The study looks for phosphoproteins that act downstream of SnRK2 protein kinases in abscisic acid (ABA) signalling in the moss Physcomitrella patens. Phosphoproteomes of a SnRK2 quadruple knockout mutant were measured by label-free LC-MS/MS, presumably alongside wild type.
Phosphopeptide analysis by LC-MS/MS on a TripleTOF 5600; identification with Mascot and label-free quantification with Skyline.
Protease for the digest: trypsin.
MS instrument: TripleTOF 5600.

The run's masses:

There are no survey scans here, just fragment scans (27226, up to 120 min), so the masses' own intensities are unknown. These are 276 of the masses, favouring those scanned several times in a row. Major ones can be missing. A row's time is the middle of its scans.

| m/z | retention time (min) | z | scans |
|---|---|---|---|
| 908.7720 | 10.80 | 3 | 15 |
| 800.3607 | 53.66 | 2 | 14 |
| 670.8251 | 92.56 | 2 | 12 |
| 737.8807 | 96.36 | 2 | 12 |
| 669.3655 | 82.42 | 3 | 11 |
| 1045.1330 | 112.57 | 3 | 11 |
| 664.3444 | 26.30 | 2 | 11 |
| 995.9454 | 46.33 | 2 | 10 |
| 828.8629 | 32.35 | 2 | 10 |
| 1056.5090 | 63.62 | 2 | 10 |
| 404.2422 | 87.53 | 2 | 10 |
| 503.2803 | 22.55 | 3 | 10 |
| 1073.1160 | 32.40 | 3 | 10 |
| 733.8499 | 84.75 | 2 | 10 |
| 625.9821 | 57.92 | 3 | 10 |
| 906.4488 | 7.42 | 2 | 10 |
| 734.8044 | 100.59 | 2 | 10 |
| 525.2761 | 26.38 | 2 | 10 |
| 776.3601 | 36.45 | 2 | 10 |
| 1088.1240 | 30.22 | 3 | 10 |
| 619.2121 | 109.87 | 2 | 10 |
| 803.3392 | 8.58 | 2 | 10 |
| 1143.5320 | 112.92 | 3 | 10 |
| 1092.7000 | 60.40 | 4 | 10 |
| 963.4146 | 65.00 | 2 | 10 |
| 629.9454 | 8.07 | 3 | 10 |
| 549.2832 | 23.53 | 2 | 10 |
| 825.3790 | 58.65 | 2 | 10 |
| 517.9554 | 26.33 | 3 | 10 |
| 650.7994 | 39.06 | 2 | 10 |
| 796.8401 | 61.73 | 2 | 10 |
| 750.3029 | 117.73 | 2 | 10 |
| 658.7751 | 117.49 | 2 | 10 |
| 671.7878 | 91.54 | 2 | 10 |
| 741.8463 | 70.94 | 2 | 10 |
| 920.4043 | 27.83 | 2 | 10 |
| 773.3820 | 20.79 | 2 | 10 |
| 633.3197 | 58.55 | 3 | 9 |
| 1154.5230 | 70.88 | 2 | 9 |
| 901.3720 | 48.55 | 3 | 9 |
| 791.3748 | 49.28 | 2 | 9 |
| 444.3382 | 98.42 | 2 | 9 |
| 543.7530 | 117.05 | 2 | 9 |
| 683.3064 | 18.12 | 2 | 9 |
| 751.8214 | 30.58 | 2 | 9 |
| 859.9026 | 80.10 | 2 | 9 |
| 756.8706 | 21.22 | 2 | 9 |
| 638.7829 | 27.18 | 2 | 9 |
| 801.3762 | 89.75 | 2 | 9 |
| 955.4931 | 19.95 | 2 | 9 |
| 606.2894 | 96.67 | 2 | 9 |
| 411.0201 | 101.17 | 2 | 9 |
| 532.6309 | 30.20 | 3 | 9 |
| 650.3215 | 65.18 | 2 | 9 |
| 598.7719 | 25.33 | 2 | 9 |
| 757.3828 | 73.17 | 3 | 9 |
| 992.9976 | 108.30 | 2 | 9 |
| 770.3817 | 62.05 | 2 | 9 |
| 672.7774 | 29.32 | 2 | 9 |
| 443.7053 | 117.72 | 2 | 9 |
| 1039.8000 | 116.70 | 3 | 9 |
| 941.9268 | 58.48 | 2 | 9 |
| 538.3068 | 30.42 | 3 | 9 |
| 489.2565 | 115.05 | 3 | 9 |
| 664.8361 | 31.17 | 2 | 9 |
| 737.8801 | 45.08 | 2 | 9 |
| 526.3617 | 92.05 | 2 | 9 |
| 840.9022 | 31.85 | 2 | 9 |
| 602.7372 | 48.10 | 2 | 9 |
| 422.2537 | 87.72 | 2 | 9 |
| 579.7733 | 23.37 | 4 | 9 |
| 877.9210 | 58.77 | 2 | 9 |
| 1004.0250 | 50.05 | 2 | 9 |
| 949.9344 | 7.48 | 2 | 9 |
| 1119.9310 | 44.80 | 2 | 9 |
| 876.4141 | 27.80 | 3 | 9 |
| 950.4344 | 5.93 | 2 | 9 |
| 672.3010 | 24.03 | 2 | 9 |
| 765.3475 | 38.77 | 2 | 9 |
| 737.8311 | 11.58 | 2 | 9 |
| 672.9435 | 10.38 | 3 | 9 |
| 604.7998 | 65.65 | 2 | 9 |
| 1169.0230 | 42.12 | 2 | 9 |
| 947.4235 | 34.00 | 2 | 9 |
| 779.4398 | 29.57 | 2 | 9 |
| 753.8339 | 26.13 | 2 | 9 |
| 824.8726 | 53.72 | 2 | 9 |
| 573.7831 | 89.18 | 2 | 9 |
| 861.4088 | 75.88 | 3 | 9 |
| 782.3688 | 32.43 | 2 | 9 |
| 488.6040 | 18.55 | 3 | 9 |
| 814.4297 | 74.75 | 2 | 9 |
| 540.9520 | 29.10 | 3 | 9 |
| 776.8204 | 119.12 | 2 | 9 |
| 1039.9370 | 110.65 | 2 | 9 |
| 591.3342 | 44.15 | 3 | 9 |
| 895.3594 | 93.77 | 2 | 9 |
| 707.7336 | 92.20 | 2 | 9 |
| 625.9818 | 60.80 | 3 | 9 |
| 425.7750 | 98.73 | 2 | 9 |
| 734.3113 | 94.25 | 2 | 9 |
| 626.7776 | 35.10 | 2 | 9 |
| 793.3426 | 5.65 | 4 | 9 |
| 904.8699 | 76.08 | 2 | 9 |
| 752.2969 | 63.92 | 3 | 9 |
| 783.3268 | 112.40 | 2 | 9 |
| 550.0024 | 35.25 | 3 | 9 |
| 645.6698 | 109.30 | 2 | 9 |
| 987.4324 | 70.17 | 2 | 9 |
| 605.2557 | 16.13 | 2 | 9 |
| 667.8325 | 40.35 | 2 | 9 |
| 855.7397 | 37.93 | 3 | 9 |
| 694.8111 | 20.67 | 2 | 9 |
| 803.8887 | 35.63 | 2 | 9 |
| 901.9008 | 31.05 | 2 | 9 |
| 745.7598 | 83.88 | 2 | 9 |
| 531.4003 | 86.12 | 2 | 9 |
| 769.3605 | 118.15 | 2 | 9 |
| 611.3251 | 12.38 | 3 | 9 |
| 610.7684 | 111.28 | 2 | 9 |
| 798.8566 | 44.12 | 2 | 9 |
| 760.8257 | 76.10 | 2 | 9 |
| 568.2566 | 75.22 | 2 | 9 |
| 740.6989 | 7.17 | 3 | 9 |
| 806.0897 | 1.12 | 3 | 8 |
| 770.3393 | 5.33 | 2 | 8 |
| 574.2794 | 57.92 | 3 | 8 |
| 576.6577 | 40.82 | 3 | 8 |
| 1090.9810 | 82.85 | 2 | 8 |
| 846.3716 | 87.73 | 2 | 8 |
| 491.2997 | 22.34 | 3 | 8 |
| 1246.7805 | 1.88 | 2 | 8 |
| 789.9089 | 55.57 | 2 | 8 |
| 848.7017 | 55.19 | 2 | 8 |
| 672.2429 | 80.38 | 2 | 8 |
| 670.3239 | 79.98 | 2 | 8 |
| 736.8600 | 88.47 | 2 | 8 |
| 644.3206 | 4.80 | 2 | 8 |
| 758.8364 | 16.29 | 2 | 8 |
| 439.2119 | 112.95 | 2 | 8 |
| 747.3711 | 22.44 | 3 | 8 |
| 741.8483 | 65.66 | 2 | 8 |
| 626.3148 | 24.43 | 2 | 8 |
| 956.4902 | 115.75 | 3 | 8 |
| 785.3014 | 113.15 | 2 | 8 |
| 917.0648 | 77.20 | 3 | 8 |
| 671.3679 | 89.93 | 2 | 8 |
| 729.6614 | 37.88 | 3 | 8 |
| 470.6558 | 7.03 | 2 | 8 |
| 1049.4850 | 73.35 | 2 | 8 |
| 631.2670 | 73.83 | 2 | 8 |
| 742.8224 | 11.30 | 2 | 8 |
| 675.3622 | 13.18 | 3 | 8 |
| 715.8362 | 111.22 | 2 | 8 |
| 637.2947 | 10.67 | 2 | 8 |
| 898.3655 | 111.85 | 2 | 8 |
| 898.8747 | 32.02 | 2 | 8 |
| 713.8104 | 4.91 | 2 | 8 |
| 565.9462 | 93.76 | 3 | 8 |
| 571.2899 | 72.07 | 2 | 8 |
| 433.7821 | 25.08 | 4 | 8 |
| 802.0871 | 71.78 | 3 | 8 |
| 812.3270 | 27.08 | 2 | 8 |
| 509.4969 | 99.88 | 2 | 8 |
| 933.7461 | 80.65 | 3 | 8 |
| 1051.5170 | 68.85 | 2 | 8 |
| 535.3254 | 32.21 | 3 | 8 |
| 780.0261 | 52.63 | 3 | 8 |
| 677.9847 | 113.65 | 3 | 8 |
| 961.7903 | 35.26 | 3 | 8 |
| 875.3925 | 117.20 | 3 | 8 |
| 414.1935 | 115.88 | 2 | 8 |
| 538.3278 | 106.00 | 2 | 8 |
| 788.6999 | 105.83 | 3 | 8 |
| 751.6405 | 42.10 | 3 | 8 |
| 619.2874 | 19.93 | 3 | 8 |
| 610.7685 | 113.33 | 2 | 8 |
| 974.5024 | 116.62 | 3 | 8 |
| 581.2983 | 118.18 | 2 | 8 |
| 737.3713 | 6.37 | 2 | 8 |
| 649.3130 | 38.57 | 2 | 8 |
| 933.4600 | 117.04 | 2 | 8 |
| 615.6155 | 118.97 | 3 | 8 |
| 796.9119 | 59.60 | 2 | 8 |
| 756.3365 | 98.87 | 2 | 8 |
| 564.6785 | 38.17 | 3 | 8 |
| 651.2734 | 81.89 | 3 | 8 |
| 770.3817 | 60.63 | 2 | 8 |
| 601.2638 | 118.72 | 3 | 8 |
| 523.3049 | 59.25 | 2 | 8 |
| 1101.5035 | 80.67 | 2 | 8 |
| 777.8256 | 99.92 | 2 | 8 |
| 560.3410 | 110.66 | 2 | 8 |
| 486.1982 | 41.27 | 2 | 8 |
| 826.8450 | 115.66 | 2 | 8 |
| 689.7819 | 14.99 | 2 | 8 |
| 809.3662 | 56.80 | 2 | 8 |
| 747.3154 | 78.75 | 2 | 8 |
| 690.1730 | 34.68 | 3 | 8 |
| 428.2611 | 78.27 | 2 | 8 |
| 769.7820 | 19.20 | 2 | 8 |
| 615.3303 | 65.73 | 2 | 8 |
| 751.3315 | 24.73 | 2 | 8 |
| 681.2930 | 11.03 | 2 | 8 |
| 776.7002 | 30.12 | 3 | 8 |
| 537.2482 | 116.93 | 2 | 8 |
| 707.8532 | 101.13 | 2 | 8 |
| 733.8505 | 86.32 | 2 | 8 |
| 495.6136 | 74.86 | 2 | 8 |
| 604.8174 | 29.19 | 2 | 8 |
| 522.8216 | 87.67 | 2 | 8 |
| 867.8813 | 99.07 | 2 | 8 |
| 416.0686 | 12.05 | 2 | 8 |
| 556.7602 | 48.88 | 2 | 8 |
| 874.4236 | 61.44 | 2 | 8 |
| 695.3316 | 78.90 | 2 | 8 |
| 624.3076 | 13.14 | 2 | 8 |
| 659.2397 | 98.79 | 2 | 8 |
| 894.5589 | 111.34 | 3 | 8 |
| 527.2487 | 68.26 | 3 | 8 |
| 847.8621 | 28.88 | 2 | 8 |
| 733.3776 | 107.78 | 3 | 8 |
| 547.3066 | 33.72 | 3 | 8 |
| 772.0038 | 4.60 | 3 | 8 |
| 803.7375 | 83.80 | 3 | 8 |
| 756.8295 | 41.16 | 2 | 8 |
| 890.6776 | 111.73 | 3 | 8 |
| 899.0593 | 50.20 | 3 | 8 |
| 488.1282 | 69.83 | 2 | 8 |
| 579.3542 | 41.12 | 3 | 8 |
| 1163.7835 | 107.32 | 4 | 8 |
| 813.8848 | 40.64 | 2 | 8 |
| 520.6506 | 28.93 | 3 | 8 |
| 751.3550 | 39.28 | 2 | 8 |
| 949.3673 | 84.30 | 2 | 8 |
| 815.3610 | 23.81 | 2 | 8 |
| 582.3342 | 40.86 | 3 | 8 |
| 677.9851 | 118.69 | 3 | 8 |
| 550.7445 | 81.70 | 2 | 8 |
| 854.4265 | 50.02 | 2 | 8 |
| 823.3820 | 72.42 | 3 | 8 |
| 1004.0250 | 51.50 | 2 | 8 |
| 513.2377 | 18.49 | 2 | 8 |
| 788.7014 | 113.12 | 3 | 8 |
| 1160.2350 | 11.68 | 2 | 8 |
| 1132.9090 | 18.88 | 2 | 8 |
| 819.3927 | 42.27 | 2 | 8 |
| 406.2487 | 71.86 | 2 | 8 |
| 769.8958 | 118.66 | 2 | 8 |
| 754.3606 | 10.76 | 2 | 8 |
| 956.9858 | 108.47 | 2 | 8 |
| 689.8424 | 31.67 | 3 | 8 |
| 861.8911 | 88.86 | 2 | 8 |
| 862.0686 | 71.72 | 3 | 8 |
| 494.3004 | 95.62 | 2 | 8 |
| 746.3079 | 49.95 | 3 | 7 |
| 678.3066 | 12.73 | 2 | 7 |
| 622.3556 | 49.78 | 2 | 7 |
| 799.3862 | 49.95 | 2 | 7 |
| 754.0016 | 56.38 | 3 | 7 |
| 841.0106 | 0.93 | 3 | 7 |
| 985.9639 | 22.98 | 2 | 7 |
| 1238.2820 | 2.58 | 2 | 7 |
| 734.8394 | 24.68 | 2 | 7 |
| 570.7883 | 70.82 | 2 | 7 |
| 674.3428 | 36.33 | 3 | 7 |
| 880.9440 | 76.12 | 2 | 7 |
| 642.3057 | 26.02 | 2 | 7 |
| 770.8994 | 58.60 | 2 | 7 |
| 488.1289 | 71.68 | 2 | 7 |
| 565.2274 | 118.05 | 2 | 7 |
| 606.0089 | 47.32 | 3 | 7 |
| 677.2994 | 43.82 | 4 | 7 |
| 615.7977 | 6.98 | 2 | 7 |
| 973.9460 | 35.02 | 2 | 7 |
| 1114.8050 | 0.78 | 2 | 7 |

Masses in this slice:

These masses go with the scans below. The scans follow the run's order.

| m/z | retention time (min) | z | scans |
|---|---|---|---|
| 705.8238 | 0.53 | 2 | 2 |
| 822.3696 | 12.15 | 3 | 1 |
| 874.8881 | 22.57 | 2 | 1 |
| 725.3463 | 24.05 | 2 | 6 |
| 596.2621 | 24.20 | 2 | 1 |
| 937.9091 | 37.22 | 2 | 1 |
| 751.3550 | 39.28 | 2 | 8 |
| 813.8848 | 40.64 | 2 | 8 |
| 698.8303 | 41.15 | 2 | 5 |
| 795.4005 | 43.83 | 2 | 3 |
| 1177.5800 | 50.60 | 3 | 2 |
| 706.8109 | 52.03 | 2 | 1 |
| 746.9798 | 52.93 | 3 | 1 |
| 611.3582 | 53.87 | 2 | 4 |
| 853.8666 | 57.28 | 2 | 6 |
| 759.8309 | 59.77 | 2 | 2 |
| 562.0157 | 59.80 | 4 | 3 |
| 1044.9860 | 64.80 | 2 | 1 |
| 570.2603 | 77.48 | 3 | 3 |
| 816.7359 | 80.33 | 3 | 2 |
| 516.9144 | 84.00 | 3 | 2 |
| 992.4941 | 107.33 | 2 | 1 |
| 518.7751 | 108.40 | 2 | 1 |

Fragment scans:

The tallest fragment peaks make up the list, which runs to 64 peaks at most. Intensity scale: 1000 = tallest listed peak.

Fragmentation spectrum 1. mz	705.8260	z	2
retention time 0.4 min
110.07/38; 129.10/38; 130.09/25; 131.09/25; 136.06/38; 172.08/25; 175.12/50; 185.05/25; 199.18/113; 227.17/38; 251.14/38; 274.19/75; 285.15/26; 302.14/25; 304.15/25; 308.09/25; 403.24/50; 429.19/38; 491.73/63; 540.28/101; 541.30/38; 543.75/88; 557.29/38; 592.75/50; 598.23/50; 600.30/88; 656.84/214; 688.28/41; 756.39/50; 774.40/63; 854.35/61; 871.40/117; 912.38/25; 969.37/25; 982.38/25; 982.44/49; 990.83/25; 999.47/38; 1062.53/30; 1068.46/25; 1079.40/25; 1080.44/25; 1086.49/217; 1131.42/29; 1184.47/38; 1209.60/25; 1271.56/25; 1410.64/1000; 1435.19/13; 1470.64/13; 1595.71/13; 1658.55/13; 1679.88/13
Candidate sequences:
1) LLSQDS[Phospho]FHEVR	0.99
Labelled peaks: y9-H3PO4 1086.49 | parent-H3PO4 2+ 656.84 | y7-H3PO4 871.40 | a2 199.18 | y4 540.28 | y9-H3PO4 2+ 543.75 | y10-H3PO4 2+ 600.30 | y2 274.19 | y6 854.35 | y3 403.24 | y9 2+ 592.75 | y6-H3PO4 756.39 | H immonium 110.07 | b2 227.17 | b5 557.29 | y8-H3PO4 999.47 | y9 1184.47 | y7 969.37

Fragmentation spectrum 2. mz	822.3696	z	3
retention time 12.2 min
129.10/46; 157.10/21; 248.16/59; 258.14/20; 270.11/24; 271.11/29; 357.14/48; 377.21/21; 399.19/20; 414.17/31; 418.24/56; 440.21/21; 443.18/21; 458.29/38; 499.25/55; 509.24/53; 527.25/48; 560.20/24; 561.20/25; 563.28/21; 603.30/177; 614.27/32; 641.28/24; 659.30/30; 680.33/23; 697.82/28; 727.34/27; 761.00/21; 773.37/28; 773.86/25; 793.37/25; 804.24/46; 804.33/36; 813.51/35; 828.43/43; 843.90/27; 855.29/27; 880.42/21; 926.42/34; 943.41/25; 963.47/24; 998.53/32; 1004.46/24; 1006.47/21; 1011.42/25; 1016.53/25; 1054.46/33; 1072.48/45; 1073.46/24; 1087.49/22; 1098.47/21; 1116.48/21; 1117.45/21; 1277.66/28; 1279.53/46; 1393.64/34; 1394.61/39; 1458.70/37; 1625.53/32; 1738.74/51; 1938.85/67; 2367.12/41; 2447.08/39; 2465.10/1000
Candidate sequences:
1) SPGDGLSLTDEPAETS[Phospho]PKPEETK	0.75
2) SPGDGLSLTDEPAET[Phospho]SPKPEETK	0.15
The doubt is over which residue is modified.
Labelled peaks under the best match: y5 603.30 | y17 1938.85 | y2 248.16 | a6 499.25 | b6-H2O 509.24 | y15 1738.74 | b4 357.14 | b6 527.25 | y1-H2O 129.10 | y11-NH3 1279.53 | b11 1072.48 | b9 828.43 | y12 1393.64 | y16 2+ 926.42 | b11-H2O 1054.46 | b7 614.27 | y9-H3PO4 998.53 | b5 414.17 | y22 3+ 793.37 | int. PGD 270.11 | y3 377.21 | a2 157.10 | int. TDEP 443.18 | int. GLS 258.14

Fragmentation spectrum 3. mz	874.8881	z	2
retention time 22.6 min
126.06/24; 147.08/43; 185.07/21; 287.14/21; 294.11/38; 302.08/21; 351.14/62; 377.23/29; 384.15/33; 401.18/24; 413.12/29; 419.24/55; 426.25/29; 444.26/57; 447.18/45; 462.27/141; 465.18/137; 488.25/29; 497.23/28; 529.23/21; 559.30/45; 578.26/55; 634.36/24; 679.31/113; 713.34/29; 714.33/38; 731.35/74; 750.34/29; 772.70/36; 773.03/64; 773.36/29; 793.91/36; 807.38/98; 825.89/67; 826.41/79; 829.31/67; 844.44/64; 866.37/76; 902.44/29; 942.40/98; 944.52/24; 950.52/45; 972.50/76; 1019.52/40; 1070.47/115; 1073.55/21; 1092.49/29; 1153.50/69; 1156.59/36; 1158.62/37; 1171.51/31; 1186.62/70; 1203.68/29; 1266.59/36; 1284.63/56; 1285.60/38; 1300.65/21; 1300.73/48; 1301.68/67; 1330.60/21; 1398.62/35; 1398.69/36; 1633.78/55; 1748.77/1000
Candidate sequences:
1) RVYS[Phospho]AGDIQTLNGM[Oxidation]Q	0.99
Labelled peaks: parent 1748.77 | y4 465.18 | b9 1070.47 | y6 679.31 | y7 807.38 | b8 942.40 | parent-NH3 2+ 866.37 | b9-H3PO4 972.50 | b7-H3PO4 731.35 | b11-H3PO4 1186.62 | b10-H2O 1153.50 | parent-H3PO4 2+ 825.89 | b8-H3PO4 844.44 | y3 351.14 | b3 419.24 | y5 578.26 | b5-H3PO4 559.30 | y1 147.08 | y2 294.11 | b11-H2O 1266.59 | b12 1398.62 | b10 1171.51 | y8-H2O 902.44 | y10 1092.49 | b12-H3PO4 1300.65 | b10-H3PO4 1073.55

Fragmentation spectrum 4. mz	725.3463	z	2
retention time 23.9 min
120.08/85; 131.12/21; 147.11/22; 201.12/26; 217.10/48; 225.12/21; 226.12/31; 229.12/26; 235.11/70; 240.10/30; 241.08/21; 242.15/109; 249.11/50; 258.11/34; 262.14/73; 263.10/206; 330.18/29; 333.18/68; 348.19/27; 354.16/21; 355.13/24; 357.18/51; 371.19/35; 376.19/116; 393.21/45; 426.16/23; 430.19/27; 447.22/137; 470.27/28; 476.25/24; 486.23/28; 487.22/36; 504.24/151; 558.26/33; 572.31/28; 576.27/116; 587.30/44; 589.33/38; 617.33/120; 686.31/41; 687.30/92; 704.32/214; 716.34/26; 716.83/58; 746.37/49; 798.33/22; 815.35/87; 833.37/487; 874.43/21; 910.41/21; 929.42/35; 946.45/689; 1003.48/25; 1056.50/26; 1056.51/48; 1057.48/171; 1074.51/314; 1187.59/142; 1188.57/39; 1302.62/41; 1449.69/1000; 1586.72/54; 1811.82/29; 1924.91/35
Candidate sequences:
1) FDIQLEQENADK	0.99
Labelled peaks: parent 1449.69 | y8 946.45 | y7 833.37 | y9 1074.51 | y6 704.32 | b2 263.10 | y9-NH3 1057.48 | b4 504.24 | y10 1187.59 | y4 447.22 | b5 617.33 | b3 376.19 | y5 576.27 | int. IQ 242.15 | y6-NH3 687.30 | y7-H2O 815.35 | F immonium 120.08 | y2 262.14 | a2 235.11 | y3 333.18 | parent-NH3 2+ 716.83 | int. DIQ 357.18 | b6 746.37 | y6-H2O 686.31 | y11 1302.62 | b10 1188.57 | b4-NH3 487.22 | y8-NH3 929.42 | int. QLE 371.19 | int. EQ 258.11 | y5-H2O 558.26 | b4-H2O 486.23 | y4-NH3 430.19 | a3 348.19 | parent-H2O 2+ 716.34 | y9-H2O 1056.50 | int. DI-CO 201.12 | int. DI 229.12 | b8 1003.48 | a4 476.25 | y1 147.11 | b7 874.43

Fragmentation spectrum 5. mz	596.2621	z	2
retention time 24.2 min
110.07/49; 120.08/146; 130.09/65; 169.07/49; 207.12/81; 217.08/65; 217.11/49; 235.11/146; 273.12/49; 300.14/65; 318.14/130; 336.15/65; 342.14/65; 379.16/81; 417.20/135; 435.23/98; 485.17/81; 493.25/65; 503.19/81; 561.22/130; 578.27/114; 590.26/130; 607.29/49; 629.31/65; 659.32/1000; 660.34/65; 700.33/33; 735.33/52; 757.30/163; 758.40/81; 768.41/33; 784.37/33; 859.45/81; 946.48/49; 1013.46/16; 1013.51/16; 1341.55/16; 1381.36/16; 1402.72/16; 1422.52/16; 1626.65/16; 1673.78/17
Candidate sequences:
1) FSTVPS[Phospho]FNGR	0.85
Labelled peaks: y6-H3PO4 659.32 | y6 757.30 | F immonium 120.08 | b2 235.11 | b3-H2O 318.14 | b4 435.23 | a2 207.12 | y6 2+ 379.16 | y7-H3PO4 758.40 | y8-H3PO4 859.45 | y4 493.25 | y9-H3PO4 946.48

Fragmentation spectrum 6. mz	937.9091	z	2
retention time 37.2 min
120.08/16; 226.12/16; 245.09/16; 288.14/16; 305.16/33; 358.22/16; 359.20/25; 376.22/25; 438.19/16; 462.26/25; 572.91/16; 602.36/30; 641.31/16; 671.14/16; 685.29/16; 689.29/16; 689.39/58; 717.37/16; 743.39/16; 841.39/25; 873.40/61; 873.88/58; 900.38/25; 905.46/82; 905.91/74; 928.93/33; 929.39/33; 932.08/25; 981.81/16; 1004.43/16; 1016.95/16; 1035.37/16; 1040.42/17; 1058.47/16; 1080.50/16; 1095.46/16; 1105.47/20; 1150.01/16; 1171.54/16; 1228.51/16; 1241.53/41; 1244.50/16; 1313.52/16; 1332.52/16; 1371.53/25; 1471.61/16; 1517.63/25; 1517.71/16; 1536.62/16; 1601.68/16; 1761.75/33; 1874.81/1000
Candidate sequences:
1) LPM[Oxidation]FGC[Glutathione]TDSSQVLR	0.40
Labelled peaks: y8 905.46 | parent-CH4SO 2+ 905.91 | y6 689.39 | parent-NH3 2+ 929.39 | y13 1761.75 | y5 602.36 | y11 1517.63 | F immonium 120.08 | y9 1313.52

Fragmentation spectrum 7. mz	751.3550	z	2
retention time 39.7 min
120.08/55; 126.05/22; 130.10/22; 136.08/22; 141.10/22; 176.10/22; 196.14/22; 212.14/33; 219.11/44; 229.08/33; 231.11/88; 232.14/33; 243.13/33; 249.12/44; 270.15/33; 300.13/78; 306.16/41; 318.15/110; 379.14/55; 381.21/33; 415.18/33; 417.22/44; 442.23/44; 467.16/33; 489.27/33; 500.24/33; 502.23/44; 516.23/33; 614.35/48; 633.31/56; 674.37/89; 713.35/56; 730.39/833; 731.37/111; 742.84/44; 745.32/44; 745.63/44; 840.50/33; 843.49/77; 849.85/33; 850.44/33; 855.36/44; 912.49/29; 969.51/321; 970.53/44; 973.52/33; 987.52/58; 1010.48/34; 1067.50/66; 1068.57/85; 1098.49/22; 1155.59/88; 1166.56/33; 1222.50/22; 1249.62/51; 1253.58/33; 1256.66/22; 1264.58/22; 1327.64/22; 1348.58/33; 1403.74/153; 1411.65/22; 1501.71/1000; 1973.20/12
Candidate sequences:
1) FTSVGS[Phospho]LPSGGLSGR	0.99
Labelled peaks: parent 1501.71 | y8 730.39 | y11-H3PO4 969.51 | b3-H2O 318.15 | b2-H2O 231.11 | y13-H3PO4 1155.59 | y12-H3PO4 1068.57 | y11 1067.50 | y8-NH3 713.35 | b2 249.12 | b4-H2O 417.22 | parent-NH3 2+ 742.84 | y10 1010.48 | y2 232.14 | y5 489.27 | y12 1166.56 | y13 1253.58 | y10-H3PO4 912.49 | y14-H3PO4 1256.66

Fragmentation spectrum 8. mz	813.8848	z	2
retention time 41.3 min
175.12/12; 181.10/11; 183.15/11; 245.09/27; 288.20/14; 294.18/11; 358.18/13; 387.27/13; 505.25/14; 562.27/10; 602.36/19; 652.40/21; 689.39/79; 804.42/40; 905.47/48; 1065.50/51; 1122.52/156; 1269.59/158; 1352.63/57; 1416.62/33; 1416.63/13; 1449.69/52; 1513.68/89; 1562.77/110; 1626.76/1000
Candidate sequences:
1) LPM[Oxidation]FGC[Carbamidomethyl]TDSSQVLR	0.99
Labelled peaks: parent 1626.76 | y11 1269.59 | y10 1122.52 | y13 1513.68 | y6 689.39 | y12-CH4SO 1352.63 | y13-CH4SO 1449.69 | y9 1065.50 | y8 905.47 | y7 804.42 | y12 1416.62 | y5 602.36 | y2 288.20 | b4 505.25 | y3 387.27 | b3 358.18 | y1 175.12 | b3-CH4SO 294.18 | a2 183.15 | b5 562.27

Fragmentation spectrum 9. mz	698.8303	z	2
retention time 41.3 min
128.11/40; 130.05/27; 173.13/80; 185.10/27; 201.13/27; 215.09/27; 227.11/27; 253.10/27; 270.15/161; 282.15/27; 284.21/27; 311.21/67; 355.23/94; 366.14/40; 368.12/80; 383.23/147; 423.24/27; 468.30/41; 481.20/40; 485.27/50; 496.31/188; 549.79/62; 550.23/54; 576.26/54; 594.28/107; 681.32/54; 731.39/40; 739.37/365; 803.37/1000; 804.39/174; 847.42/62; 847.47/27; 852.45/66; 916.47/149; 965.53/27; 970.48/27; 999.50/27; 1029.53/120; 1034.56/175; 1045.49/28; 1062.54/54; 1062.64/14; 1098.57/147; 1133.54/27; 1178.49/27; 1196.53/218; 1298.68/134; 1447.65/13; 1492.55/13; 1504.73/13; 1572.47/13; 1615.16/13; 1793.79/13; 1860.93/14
Candidate sequences:
1) TVS[Phospho]LLPRPSEM[Oxidation]A	0.98
Labelled peaks: y7 803.37 | y7-CH4SO 739.37 | y10 1196.53 | b5-H3PO4 496.31 | b3-H3PO4 270.15 | y8 916.47 | b4-H3PO4 383.23 | y10-H3PO4 1098.57 | y9 1029.53 | b5 594.28 | a2 173.13 | b3 368.12 | y10-H3PO4 2+ 549.79 | y5 550.23 | y3 366.14 | b4 481.20 | y9-CH4SO 965.53

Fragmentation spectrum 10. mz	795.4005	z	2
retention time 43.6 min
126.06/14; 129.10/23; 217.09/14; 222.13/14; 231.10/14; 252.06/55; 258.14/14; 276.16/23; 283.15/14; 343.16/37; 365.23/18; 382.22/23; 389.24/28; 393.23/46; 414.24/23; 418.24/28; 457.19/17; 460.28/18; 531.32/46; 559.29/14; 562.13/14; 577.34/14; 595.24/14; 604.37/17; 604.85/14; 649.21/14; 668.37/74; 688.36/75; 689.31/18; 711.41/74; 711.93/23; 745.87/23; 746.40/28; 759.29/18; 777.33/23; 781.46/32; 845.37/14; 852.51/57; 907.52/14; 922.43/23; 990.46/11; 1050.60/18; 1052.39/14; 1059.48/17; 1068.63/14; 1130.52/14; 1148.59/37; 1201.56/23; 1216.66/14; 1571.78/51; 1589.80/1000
Candidate sequences:
1) GPAT[Phospho]PSIQNLAALEK	0.50
2) GPATPS[Phospho]IQNLAALEK	0.05
The doubt is over which residue is modified.
Labelled peaks under the best match: parent 1589.80 | y5 531.32 | y3 389.24 | parent-H3PO4 2+ 746.40 | y1-H2O 129.10 | y2 276.16 | b12 1201.56 | y4 460.28 | b10 1059.48 | y2-H2O 258.14 | b11 1130.52 | b13-H3PO4 1216.66

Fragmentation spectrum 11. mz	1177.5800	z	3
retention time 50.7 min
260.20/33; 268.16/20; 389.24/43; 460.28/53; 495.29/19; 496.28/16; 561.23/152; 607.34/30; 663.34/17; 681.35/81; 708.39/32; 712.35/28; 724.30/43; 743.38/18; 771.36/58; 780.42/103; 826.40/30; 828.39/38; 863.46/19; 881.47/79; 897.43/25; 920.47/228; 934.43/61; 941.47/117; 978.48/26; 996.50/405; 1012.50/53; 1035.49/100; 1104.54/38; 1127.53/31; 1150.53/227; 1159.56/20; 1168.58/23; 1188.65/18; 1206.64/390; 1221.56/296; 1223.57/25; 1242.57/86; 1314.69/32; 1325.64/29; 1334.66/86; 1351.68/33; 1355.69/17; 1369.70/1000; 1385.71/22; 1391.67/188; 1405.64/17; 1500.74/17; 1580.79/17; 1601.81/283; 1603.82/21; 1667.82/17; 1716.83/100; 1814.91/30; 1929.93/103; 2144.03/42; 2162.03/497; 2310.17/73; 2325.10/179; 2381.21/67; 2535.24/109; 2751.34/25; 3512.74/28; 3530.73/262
Candidate sequences:
1) VAGGPLGEVTDPIYPGGSFDPLGLADDPDTFAELK	0.99
Labelled peaks: b14 1369.70 | y21 2162.03 | b11 996.50 | b13 1206.64 | y11 1221.56 | y15 1601.81 | parent 3530.73 | y8 920.47 | y10 1150.53 | y13 1391.67 | y22 2325.10 | int. PGGSFD 561.23 | y24 2535.24 | b9 780.42 | b20 1929.93 | y9 1035.49 | y16 1716.83 | y12 1334.66 | b8 681.35 | b10 881.47 | b24 2310.17 | b25 2381.21 | y4 460.28 | y3 389.24 | y21-H2O 2144.03 | y2 260.20 | b14-H2O 1351.68 | y6 708.39 | y5 607.34 | b19 1814.91 | y25 2+ 1325.64 | b11-H2O 978.48 | b10-H2O 863.46 | b6 495.29 | b8-H2O 663.34 | b18 1667.82 | b17 1580.79

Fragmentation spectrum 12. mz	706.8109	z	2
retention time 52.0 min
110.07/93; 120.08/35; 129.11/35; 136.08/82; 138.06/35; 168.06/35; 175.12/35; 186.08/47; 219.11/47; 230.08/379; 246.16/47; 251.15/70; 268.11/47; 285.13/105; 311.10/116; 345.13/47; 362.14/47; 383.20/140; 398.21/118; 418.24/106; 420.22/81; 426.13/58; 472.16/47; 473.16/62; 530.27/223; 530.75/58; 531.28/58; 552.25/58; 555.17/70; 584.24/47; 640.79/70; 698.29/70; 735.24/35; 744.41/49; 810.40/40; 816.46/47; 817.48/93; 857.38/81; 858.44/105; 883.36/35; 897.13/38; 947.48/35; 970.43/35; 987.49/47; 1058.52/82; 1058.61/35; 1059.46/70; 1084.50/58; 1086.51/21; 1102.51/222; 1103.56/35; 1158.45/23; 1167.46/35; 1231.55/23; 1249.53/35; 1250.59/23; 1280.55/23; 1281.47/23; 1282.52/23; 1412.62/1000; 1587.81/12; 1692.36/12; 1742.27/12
Candidate sequences:
1) YM[Oxidation]DENTIFHLN	0.99
Labelled peaks: parent 1412.62 | y4 530.27 | y9 1102.51 | y3 383.20 | b2 311.10 | y7 858.44 | H immonium 110.07 | Y immonium 136.08 | b4 555.17 | parent-NH3 2+ 698.29 | b10 2+ 640.79 | b3 426.13 | y9-H2O 1084.50 | y6 744.41 | b9 2+ 584.24 | y8 987.49 | F immonium 120.08 | b7 883.36 | b9 1167.46 | y10 1249.53 | y10-H2O 1231.55 | b10 1280.55

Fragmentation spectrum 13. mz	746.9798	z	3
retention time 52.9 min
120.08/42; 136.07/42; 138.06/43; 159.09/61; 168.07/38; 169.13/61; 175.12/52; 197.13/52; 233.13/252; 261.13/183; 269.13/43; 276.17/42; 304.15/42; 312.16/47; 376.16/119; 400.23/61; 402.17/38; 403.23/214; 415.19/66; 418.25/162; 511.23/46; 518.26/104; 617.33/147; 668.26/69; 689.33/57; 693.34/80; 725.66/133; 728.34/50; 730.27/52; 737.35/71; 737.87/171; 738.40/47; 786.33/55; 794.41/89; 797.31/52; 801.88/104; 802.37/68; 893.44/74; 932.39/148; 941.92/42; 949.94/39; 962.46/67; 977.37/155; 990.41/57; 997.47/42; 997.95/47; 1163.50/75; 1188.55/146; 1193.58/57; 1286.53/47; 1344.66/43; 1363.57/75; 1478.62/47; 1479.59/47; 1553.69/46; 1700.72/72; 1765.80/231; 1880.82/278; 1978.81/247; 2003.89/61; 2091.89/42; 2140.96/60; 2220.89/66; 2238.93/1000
Candidate sequences:
1) M[Oxidation]LDYEERPES[Phospho]FEVDVER	0.99
Labelled peaks: parent 2238.93 | y15-H3PO4 1880.82 | a2 233.13 | y15 1978.81 | y14-H3PO4 1765.80 | y3 403.23 | b2 261.13 | y14 2+ 932.39 | y5 617.33 | y10-H3PO4 1188.55 | y4 518.26 | y13-H3PO4 2+ 801.88 | y7 893.44 | y13 1700.72 | y12-H3PO4 2+ 737.35 | b5 668.26 | y8-H3PO4 962.46 | y12 2+ 786.33 | y1 175.12 | b2-CH4SO 197.13 | b6 797.31 | y10 1286.53 | b3-CH4SO 312.16 | y12-H2O 1553.69 | y11-H3PO4 1344.66 | Y immonium 136.07 | y16 2091.89 | F immonium 120.08 | y16-H3PO4 2+ 997.47

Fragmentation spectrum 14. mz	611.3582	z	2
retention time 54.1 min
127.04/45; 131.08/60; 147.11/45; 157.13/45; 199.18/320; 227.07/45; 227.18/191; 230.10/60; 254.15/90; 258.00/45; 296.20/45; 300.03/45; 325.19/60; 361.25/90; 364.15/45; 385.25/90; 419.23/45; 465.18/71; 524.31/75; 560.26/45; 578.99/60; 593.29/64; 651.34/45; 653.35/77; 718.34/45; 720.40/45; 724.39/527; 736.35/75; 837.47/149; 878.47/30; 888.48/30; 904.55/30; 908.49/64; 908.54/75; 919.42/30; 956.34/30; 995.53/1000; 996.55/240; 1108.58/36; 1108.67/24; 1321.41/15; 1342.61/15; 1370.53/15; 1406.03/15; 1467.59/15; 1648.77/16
Candidate sequences:
1) IISAIAEYTIK	0.99
Labelled peaks: y9 995.53 | y6 724.39 | a2 199.18 | b2 227.18 | y7 837.47 | b4 385.25 | y3 361.25 | y5 653.35 | y4 524.31 | y1 147.11 | b3-H2O 296.20 | y7 2+ 419.23

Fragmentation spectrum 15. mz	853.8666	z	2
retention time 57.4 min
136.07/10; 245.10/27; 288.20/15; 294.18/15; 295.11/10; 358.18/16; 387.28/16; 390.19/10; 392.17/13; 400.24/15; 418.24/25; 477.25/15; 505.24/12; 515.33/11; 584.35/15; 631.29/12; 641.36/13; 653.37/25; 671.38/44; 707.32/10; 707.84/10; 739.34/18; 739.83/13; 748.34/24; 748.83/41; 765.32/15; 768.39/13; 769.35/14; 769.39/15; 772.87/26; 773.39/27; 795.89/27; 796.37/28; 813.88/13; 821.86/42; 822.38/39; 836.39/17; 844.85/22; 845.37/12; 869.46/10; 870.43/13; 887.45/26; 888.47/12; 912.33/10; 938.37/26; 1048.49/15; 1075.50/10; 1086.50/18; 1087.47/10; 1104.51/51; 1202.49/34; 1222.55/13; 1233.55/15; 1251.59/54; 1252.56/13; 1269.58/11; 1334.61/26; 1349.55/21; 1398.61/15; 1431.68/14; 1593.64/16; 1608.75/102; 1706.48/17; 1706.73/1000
Compared with scan 8, the neutral mass is about 79.96 Da heavier. Shared peaks include scan 8's b3, b4, y2 and y3. Moved by the same mass: that scan's y6 to 769.35, y10 to 1202.49, y11 to 1349.55, y13 to 1593.64.
Candidate sequences:
1) LPM[Oxidation]FGC[Carbamidomethyl]TDSS[Phospho]QVLR	0.80
2) LPM[Oxidation]FGC[Carbamidomethyl]TDS[Phospho]SQVLR	0.20
The doubt is over which residue is modified.
Labelled peaks under the best match: parent 1706.73 | y11-H3PO4 1251.59 | y10-H3PO4 1104.51 | y6-H3PO4 671.38 | parent-CH4SO 2+ 821.86 | y10 1202.49 | b8 938.37 | y8-H3PO4 887.45 | y13-H3PO4 2+ 748.34 | parent-H2O 2+ 844.85 | y11 1349.55 | b3 358.18 | y13 1593.64 | y3 387.28 | y12-H3PO4 1398.61 | a4 477.25 | y2 288.20 | b3-CH4SO 294.18 | y5-H3PO4 584.35 | y6 769.35 | b4 505.24 | parent-NH3 2+ 845.37 | y4 515.33

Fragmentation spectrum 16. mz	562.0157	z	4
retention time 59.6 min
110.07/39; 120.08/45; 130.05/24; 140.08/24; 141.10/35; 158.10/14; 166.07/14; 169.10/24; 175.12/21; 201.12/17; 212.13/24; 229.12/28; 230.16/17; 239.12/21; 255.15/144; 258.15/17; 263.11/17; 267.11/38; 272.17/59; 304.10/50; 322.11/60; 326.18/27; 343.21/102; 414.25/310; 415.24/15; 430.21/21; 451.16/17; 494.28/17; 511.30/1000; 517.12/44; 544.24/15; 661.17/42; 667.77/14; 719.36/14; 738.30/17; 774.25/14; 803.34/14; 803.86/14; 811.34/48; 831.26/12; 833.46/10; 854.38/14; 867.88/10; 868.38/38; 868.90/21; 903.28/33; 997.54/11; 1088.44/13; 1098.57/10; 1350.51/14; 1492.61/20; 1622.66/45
Candidate sequences:
1) DC[Glutathione]HELGKFDLTGIPAAPR	0.85
Labelled peaks: y5 511.30 | y4 414.25 | y2-NH3 255.15 | y3 343.21 | y2 272.17 | b12 2+ 811.34 | F immonium 120.08 | b3 661.17 | H immonium 110.07 | int. HE 267.11 | int. DL 229.12 | y3-NH3 326.18 | y1 175.12 | int. DL-CO 201.12 | b9 1350.51 | b13 2+ 867.88

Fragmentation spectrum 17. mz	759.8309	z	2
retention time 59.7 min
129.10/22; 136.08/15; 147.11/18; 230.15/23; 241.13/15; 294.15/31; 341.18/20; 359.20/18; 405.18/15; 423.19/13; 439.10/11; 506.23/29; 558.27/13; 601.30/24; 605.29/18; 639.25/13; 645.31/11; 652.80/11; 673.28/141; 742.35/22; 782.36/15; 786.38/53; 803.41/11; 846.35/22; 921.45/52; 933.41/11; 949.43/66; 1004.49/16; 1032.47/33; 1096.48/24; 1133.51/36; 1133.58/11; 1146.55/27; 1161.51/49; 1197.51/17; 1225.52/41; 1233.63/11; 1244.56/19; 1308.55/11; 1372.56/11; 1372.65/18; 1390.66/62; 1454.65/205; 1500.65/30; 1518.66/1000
Candidate sequences:
1) TREGNDLYM[Oxidation]EM[Oxidation]K	0.99
Labelled peaks: parent 1518.66 | b6 673.28 | b8 949.43 | b7 786.38 | a8 921.45 | b10 1225.52 | b9-CH4SO 1032.47 | y2 294.15 | y4-CH4SO 506.23 | b9 1096.48 | y1-H2O 129.10 | a3 359.20 | y10-CH4SO 1197.51 | Y immonium 136.08 | b2-NH3 241.13 | y3-H2O 405.18 | y3 423.19 | b5 558.27 | b11 1372.56 | b11-CH4SO 1308.55

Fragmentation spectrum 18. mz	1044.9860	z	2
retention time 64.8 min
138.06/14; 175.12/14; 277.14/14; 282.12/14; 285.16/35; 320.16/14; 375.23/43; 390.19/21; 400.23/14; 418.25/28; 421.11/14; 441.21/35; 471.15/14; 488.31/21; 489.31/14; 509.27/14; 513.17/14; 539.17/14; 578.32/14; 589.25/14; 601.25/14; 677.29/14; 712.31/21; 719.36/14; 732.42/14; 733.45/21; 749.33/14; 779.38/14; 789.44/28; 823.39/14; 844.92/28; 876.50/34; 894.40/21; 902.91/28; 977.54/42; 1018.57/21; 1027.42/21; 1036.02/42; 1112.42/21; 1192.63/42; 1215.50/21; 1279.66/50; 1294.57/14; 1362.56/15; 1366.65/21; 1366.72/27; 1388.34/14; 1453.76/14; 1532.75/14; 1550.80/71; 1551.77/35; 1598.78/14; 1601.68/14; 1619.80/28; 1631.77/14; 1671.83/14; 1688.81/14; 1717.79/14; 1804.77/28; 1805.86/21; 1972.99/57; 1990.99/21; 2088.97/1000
Candidate sequences:
1) NAVSS[Phospho]PSSSSQTSGPFLSLR	0.95
Labelled peaks: parent 2088.97 | y15 1550.80 | y12 1279.66 | y9 977.54 | y11 1192.63 | b5-H3PO4 441.21 | y8 876.50 | y17 2+ 902.91 | y16-H3PO4 1619.80 | y13 1366.72 | y4 488.31 | b8-H3PO4 712.31 | y17-NH3 2+ 894.40 | b11 1112.42 | y1 175.12 | y14 1453.76 | y15-H2O 1532.75 | b16 1601.68 | y16 1717.79

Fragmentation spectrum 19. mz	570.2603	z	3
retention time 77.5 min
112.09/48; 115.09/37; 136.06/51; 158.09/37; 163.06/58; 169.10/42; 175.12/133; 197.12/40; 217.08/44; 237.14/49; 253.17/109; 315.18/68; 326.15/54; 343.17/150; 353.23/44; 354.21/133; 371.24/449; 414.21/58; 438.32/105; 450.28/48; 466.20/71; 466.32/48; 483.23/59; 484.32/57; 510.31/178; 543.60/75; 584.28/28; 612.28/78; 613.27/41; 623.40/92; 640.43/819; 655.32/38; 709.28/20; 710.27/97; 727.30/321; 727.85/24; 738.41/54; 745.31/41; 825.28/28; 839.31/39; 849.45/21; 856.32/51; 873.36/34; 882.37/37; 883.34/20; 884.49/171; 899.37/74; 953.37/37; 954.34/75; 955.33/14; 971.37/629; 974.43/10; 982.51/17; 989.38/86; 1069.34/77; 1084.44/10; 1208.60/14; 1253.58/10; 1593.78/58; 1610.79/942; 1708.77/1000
Candidate sequences:
1) RGEAS[Phospho]EDEDIRPVR	0.99
Labelled peaks: parent 1708.77 | y5 640.43 | b9-H3PO4 971.37 | y3 371.24 | b7-H3PO4 727.30 | y4-NH3 510.31 | y7 884.49 | b3 343.17 | y1 175.12 | y3-NH3 354.21 | y5-NH3 623.40 | b6-H3PO4 612.28 | b9 1069.34 | a3 315.18 | b5-H3PO4 483.23 | b4 414.21 | b3-NH3 326.15 | y6-NH3 738.41 | R-NH3 immonium 112.09 | int. IRPV 466.32 | y3-H2O 353.23 | y1-NH3 158.09 | b7 825.28 | y13-H3PO4 2+ 727.85 | b12-H2O 2+ 709.28 | y8-NH3 982.51 | b10-H3PO4 1084.44

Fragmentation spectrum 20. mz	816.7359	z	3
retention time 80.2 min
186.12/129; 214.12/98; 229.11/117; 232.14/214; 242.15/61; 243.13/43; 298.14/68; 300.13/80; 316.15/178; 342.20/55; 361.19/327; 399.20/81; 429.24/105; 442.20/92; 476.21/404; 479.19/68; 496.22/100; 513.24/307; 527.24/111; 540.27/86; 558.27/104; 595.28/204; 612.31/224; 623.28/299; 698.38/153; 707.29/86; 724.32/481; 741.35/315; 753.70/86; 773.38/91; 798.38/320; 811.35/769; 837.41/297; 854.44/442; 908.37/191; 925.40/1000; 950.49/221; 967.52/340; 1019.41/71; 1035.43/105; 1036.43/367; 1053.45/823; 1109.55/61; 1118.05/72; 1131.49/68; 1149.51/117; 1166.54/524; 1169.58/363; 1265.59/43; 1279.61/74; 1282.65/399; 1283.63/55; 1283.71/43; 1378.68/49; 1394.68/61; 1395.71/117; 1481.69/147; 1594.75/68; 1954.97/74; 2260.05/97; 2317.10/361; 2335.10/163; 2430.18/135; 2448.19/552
Candidate sequences:
1) NVNNAVEILSDILQNSTFDEGR	0.99
Labelled peaks: y8 925.40 | y9 1053.45 | y7 811.35 | parent 2448.19 | y10 1166.54 | y6 724.32 | b8 854.44 | y4 476.21 | b12 1282.65 | y9-NH3 1036.43 | b11 1169.58 | y21-NH3 2317.10 | b9 967.52 | y3 361.19 | b7 741.35 | b5 513.24 | y5 623.28 | b8-NH3 837.41 | b6 612.31 | b9-NH3 950.49 | y2 232.14 | b6-NH3 595.28 | y8-NH3 908.37 | int. LSD 316.15 | y13 1481.69 | a2 186.12 | y10-NH3 1149.51 | y9 2+ 527.24 | y9-H2O 1035.43 | b5-NH3 496.22 | b2 214.12 | b4 442.20 | y6-NH3 707.29 | int. NNA 300.13 | y11 1279.61 | b18-H2O 1954.97 | y20 2+ 1118.05 | int. LSD-H2O 298.14 | y14 1594.75 | y20-NH3 2+ 1109.55 | y12 1394.68 | int. VEI 342.20

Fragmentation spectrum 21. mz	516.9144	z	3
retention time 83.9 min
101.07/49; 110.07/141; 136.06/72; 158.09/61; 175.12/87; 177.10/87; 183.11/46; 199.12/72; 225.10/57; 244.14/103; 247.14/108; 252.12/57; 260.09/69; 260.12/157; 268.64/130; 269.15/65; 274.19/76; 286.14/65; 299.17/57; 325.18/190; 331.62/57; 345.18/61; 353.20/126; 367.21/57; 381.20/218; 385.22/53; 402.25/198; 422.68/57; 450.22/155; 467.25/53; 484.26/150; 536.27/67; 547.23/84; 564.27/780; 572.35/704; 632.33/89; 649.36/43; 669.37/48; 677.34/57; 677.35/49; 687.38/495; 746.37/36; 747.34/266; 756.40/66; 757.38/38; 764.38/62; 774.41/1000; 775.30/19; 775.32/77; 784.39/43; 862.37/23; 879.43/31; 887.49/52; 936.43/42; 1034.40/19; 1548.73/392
Candidate sequences:
1) RSHS[Phospho]NISDGIQVR	0.98
Labelled peaks: y7 774.41 | b5-H3PO4 564.27 | y5 572.35 | y6 687.38 | parent 1548.73 | b3 381.20 | y3 402.25 | b4-H3PO4 450.22 | parent-H3PO4 3+ 484.26 | H immonium 110.07 | a3 353.20 | b2 244.14 | y1 175.12 | b6 775.32 | y2 274.19 | int. SDG 260.09 | y7-H2O 756.40 | int. DGI 286.14 | b7-H3PO4 764.38 | y1-NH3 158.09 | int. SH 225.10 | b5 2+ 331.62 | b7-H2O 2+ 422.68 | b6-H3PO4 677.34 | y3-NH3 385.22 | y8 887.49 | Q immonium 101.07 | y6-H2O 669.37 | b9-H3PO4 936.43 | y7-NH3 757.38 | b9 1034.40

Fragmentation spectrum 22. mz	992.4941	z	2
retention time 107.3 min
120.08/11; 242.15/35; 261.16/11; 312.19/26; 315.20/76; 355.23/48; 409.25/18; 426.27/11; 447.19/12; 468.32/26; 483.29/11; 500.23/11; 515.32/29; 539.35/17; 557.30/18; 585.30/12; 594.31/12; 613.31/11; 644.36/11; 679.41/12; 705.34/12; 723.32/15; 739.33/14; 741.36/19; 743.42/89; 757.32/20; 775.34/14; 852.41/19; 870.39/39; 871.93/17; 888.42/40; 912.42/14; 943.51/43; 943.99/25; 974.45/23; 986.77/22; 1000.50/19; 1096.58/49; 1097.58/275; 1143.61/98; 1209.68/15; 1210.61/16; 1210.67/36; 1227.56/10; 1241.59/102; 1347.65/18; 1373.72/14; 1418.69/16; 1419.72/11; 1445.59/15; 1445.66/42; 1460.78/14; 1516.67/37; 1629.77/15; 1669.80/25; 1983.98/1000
Candidate sequences:
1) LQLLAGM[Oxidation]PS[Phospho]GYLESLPAK	0.98
Labelled peaks: parent 1983.98 | y11 1241.59 | y11-H3PO4 1143.61 | b7 743.42 | y3 315.20 | b3 355.23 | parent-H3PO4 2+ 943.51 | y13 1445.66 | y14 1516.67 | b2 242.15 | y5 515.32 | b4 468.32 | b15 1669.80 | y13-H3PO4 1347.65 | b5 539.35 | y16 2+ 871.93 | y14-H3PO4 1418.69 | y13 2+ 723.32 | y15 1629.77 | b7-CH4SO 679.41 | int. QLLA 426.27 | y6 644.36 | b11 1227.56

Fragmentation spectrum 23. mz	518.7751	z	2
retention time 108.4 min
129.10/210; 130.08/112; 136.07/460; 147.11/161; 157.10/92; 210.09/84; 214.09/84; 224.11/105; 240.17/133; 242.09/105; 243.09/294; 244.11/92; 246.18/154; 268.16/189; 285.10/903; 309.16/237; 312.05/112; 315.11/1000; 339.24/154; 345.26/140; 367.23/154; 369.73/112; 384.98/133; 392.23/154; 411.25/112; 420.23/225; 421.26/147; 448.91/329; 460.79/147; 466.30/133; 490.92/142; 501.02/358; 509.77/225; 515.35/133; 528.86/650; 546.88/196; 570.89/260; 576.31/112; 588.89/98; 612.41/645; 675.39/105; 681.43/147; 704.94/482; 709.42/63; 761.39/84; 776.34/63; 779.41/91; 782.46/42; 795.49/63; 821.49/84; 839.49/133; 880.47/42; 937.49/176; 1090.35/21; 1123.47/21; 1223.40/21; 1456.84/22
Candidate sequences:
1) VGTS[Phospho]PGLVVK	0.99
Labelled peaks: y6 612.41 | parent-H2O 2+ 509.77 | a2 129.10 | y9 937.49 | y1 147.11 | y2 246.18 | y7-H3PO4 681.43 | y3 345.26 | y5 515.35 | y9-H3PO4 839.49 | y1-NH3 130.08 | b2 157.10 | y7 779.41 | y7-H2O 761.39

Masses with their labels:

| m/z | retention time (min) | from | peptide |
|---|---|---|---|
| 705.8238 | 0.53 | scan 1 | LLSQDS[Phospho]FHEVR |
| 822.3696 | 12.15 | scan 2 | SPGDGLSLTDEPAETS[Phospho]PKPEETK (site uncertain) |
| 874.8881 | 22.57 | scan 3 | RVYS[Phospho]AGDIQTLNGM[Oxidation]Q |
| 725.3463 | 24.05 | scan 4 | FDIQLEQENADK |
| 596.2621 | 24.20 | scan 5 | FSTVPS[Phospho]FNGR |
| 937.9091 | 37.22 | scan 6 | LPM[Oxidation]FGC[Glutathione]TDSSQVLR (only a guess) |
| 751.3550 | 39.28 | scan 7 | FTSVGS[Phospho]LPSGGLSGR |
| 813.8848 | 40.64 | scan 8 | LPM[Oxidation]FGC[Carbamidomethyl]TDSSQVLR |
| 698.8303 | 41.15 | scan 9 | TVS[Phospho]LLPRPSEM[Oxidation]A |
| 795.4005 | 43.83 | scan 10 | GPAT[Phospho]PSIQNLAALEK (uncertain) |
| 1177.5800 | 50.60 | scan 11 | VAGGPLGEVTDPIYPGGSFDPLGLADDPDTFAELK |
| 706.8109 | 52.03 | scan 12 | YM[Oxidation]DENTIFHLN |
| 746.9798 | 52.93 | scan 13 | M[Oxidation]LDYEERPES[Phospho]FEVDVER |
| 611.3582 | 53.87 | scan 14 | IISAIAEYTIK |
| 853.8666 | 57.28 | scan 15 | LPM[Oxidation]FGC[Carbamidomethyl]TDSS[Phospho]QVLR (site uncertain) |
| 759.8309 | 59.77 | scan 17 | TREGNDLYM[Oxidation]EM[Oxidation]K |
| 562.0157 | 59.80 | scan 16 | DC[Glutathione]HELGKFDLTGIPAAPR |
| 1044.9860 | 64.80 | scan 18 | NAVSS[Phospho]PSSSSQTSGPFLSLR |
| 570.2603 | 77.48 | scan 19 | RGEAS[Phospho]EDEDIRPVR |
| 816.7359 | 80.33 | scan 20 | NVNNAVEILSDILQNSTFDEGR |
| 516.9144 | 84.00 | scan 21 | RSHS[Phospho]NISDGIQVR |
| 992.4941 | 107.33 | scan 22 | LQLLAGM[Oxidation]PS[Phospho]GYLESLPAK |
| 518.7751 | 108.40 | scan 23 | VGTS[Phospho]PGLVVK |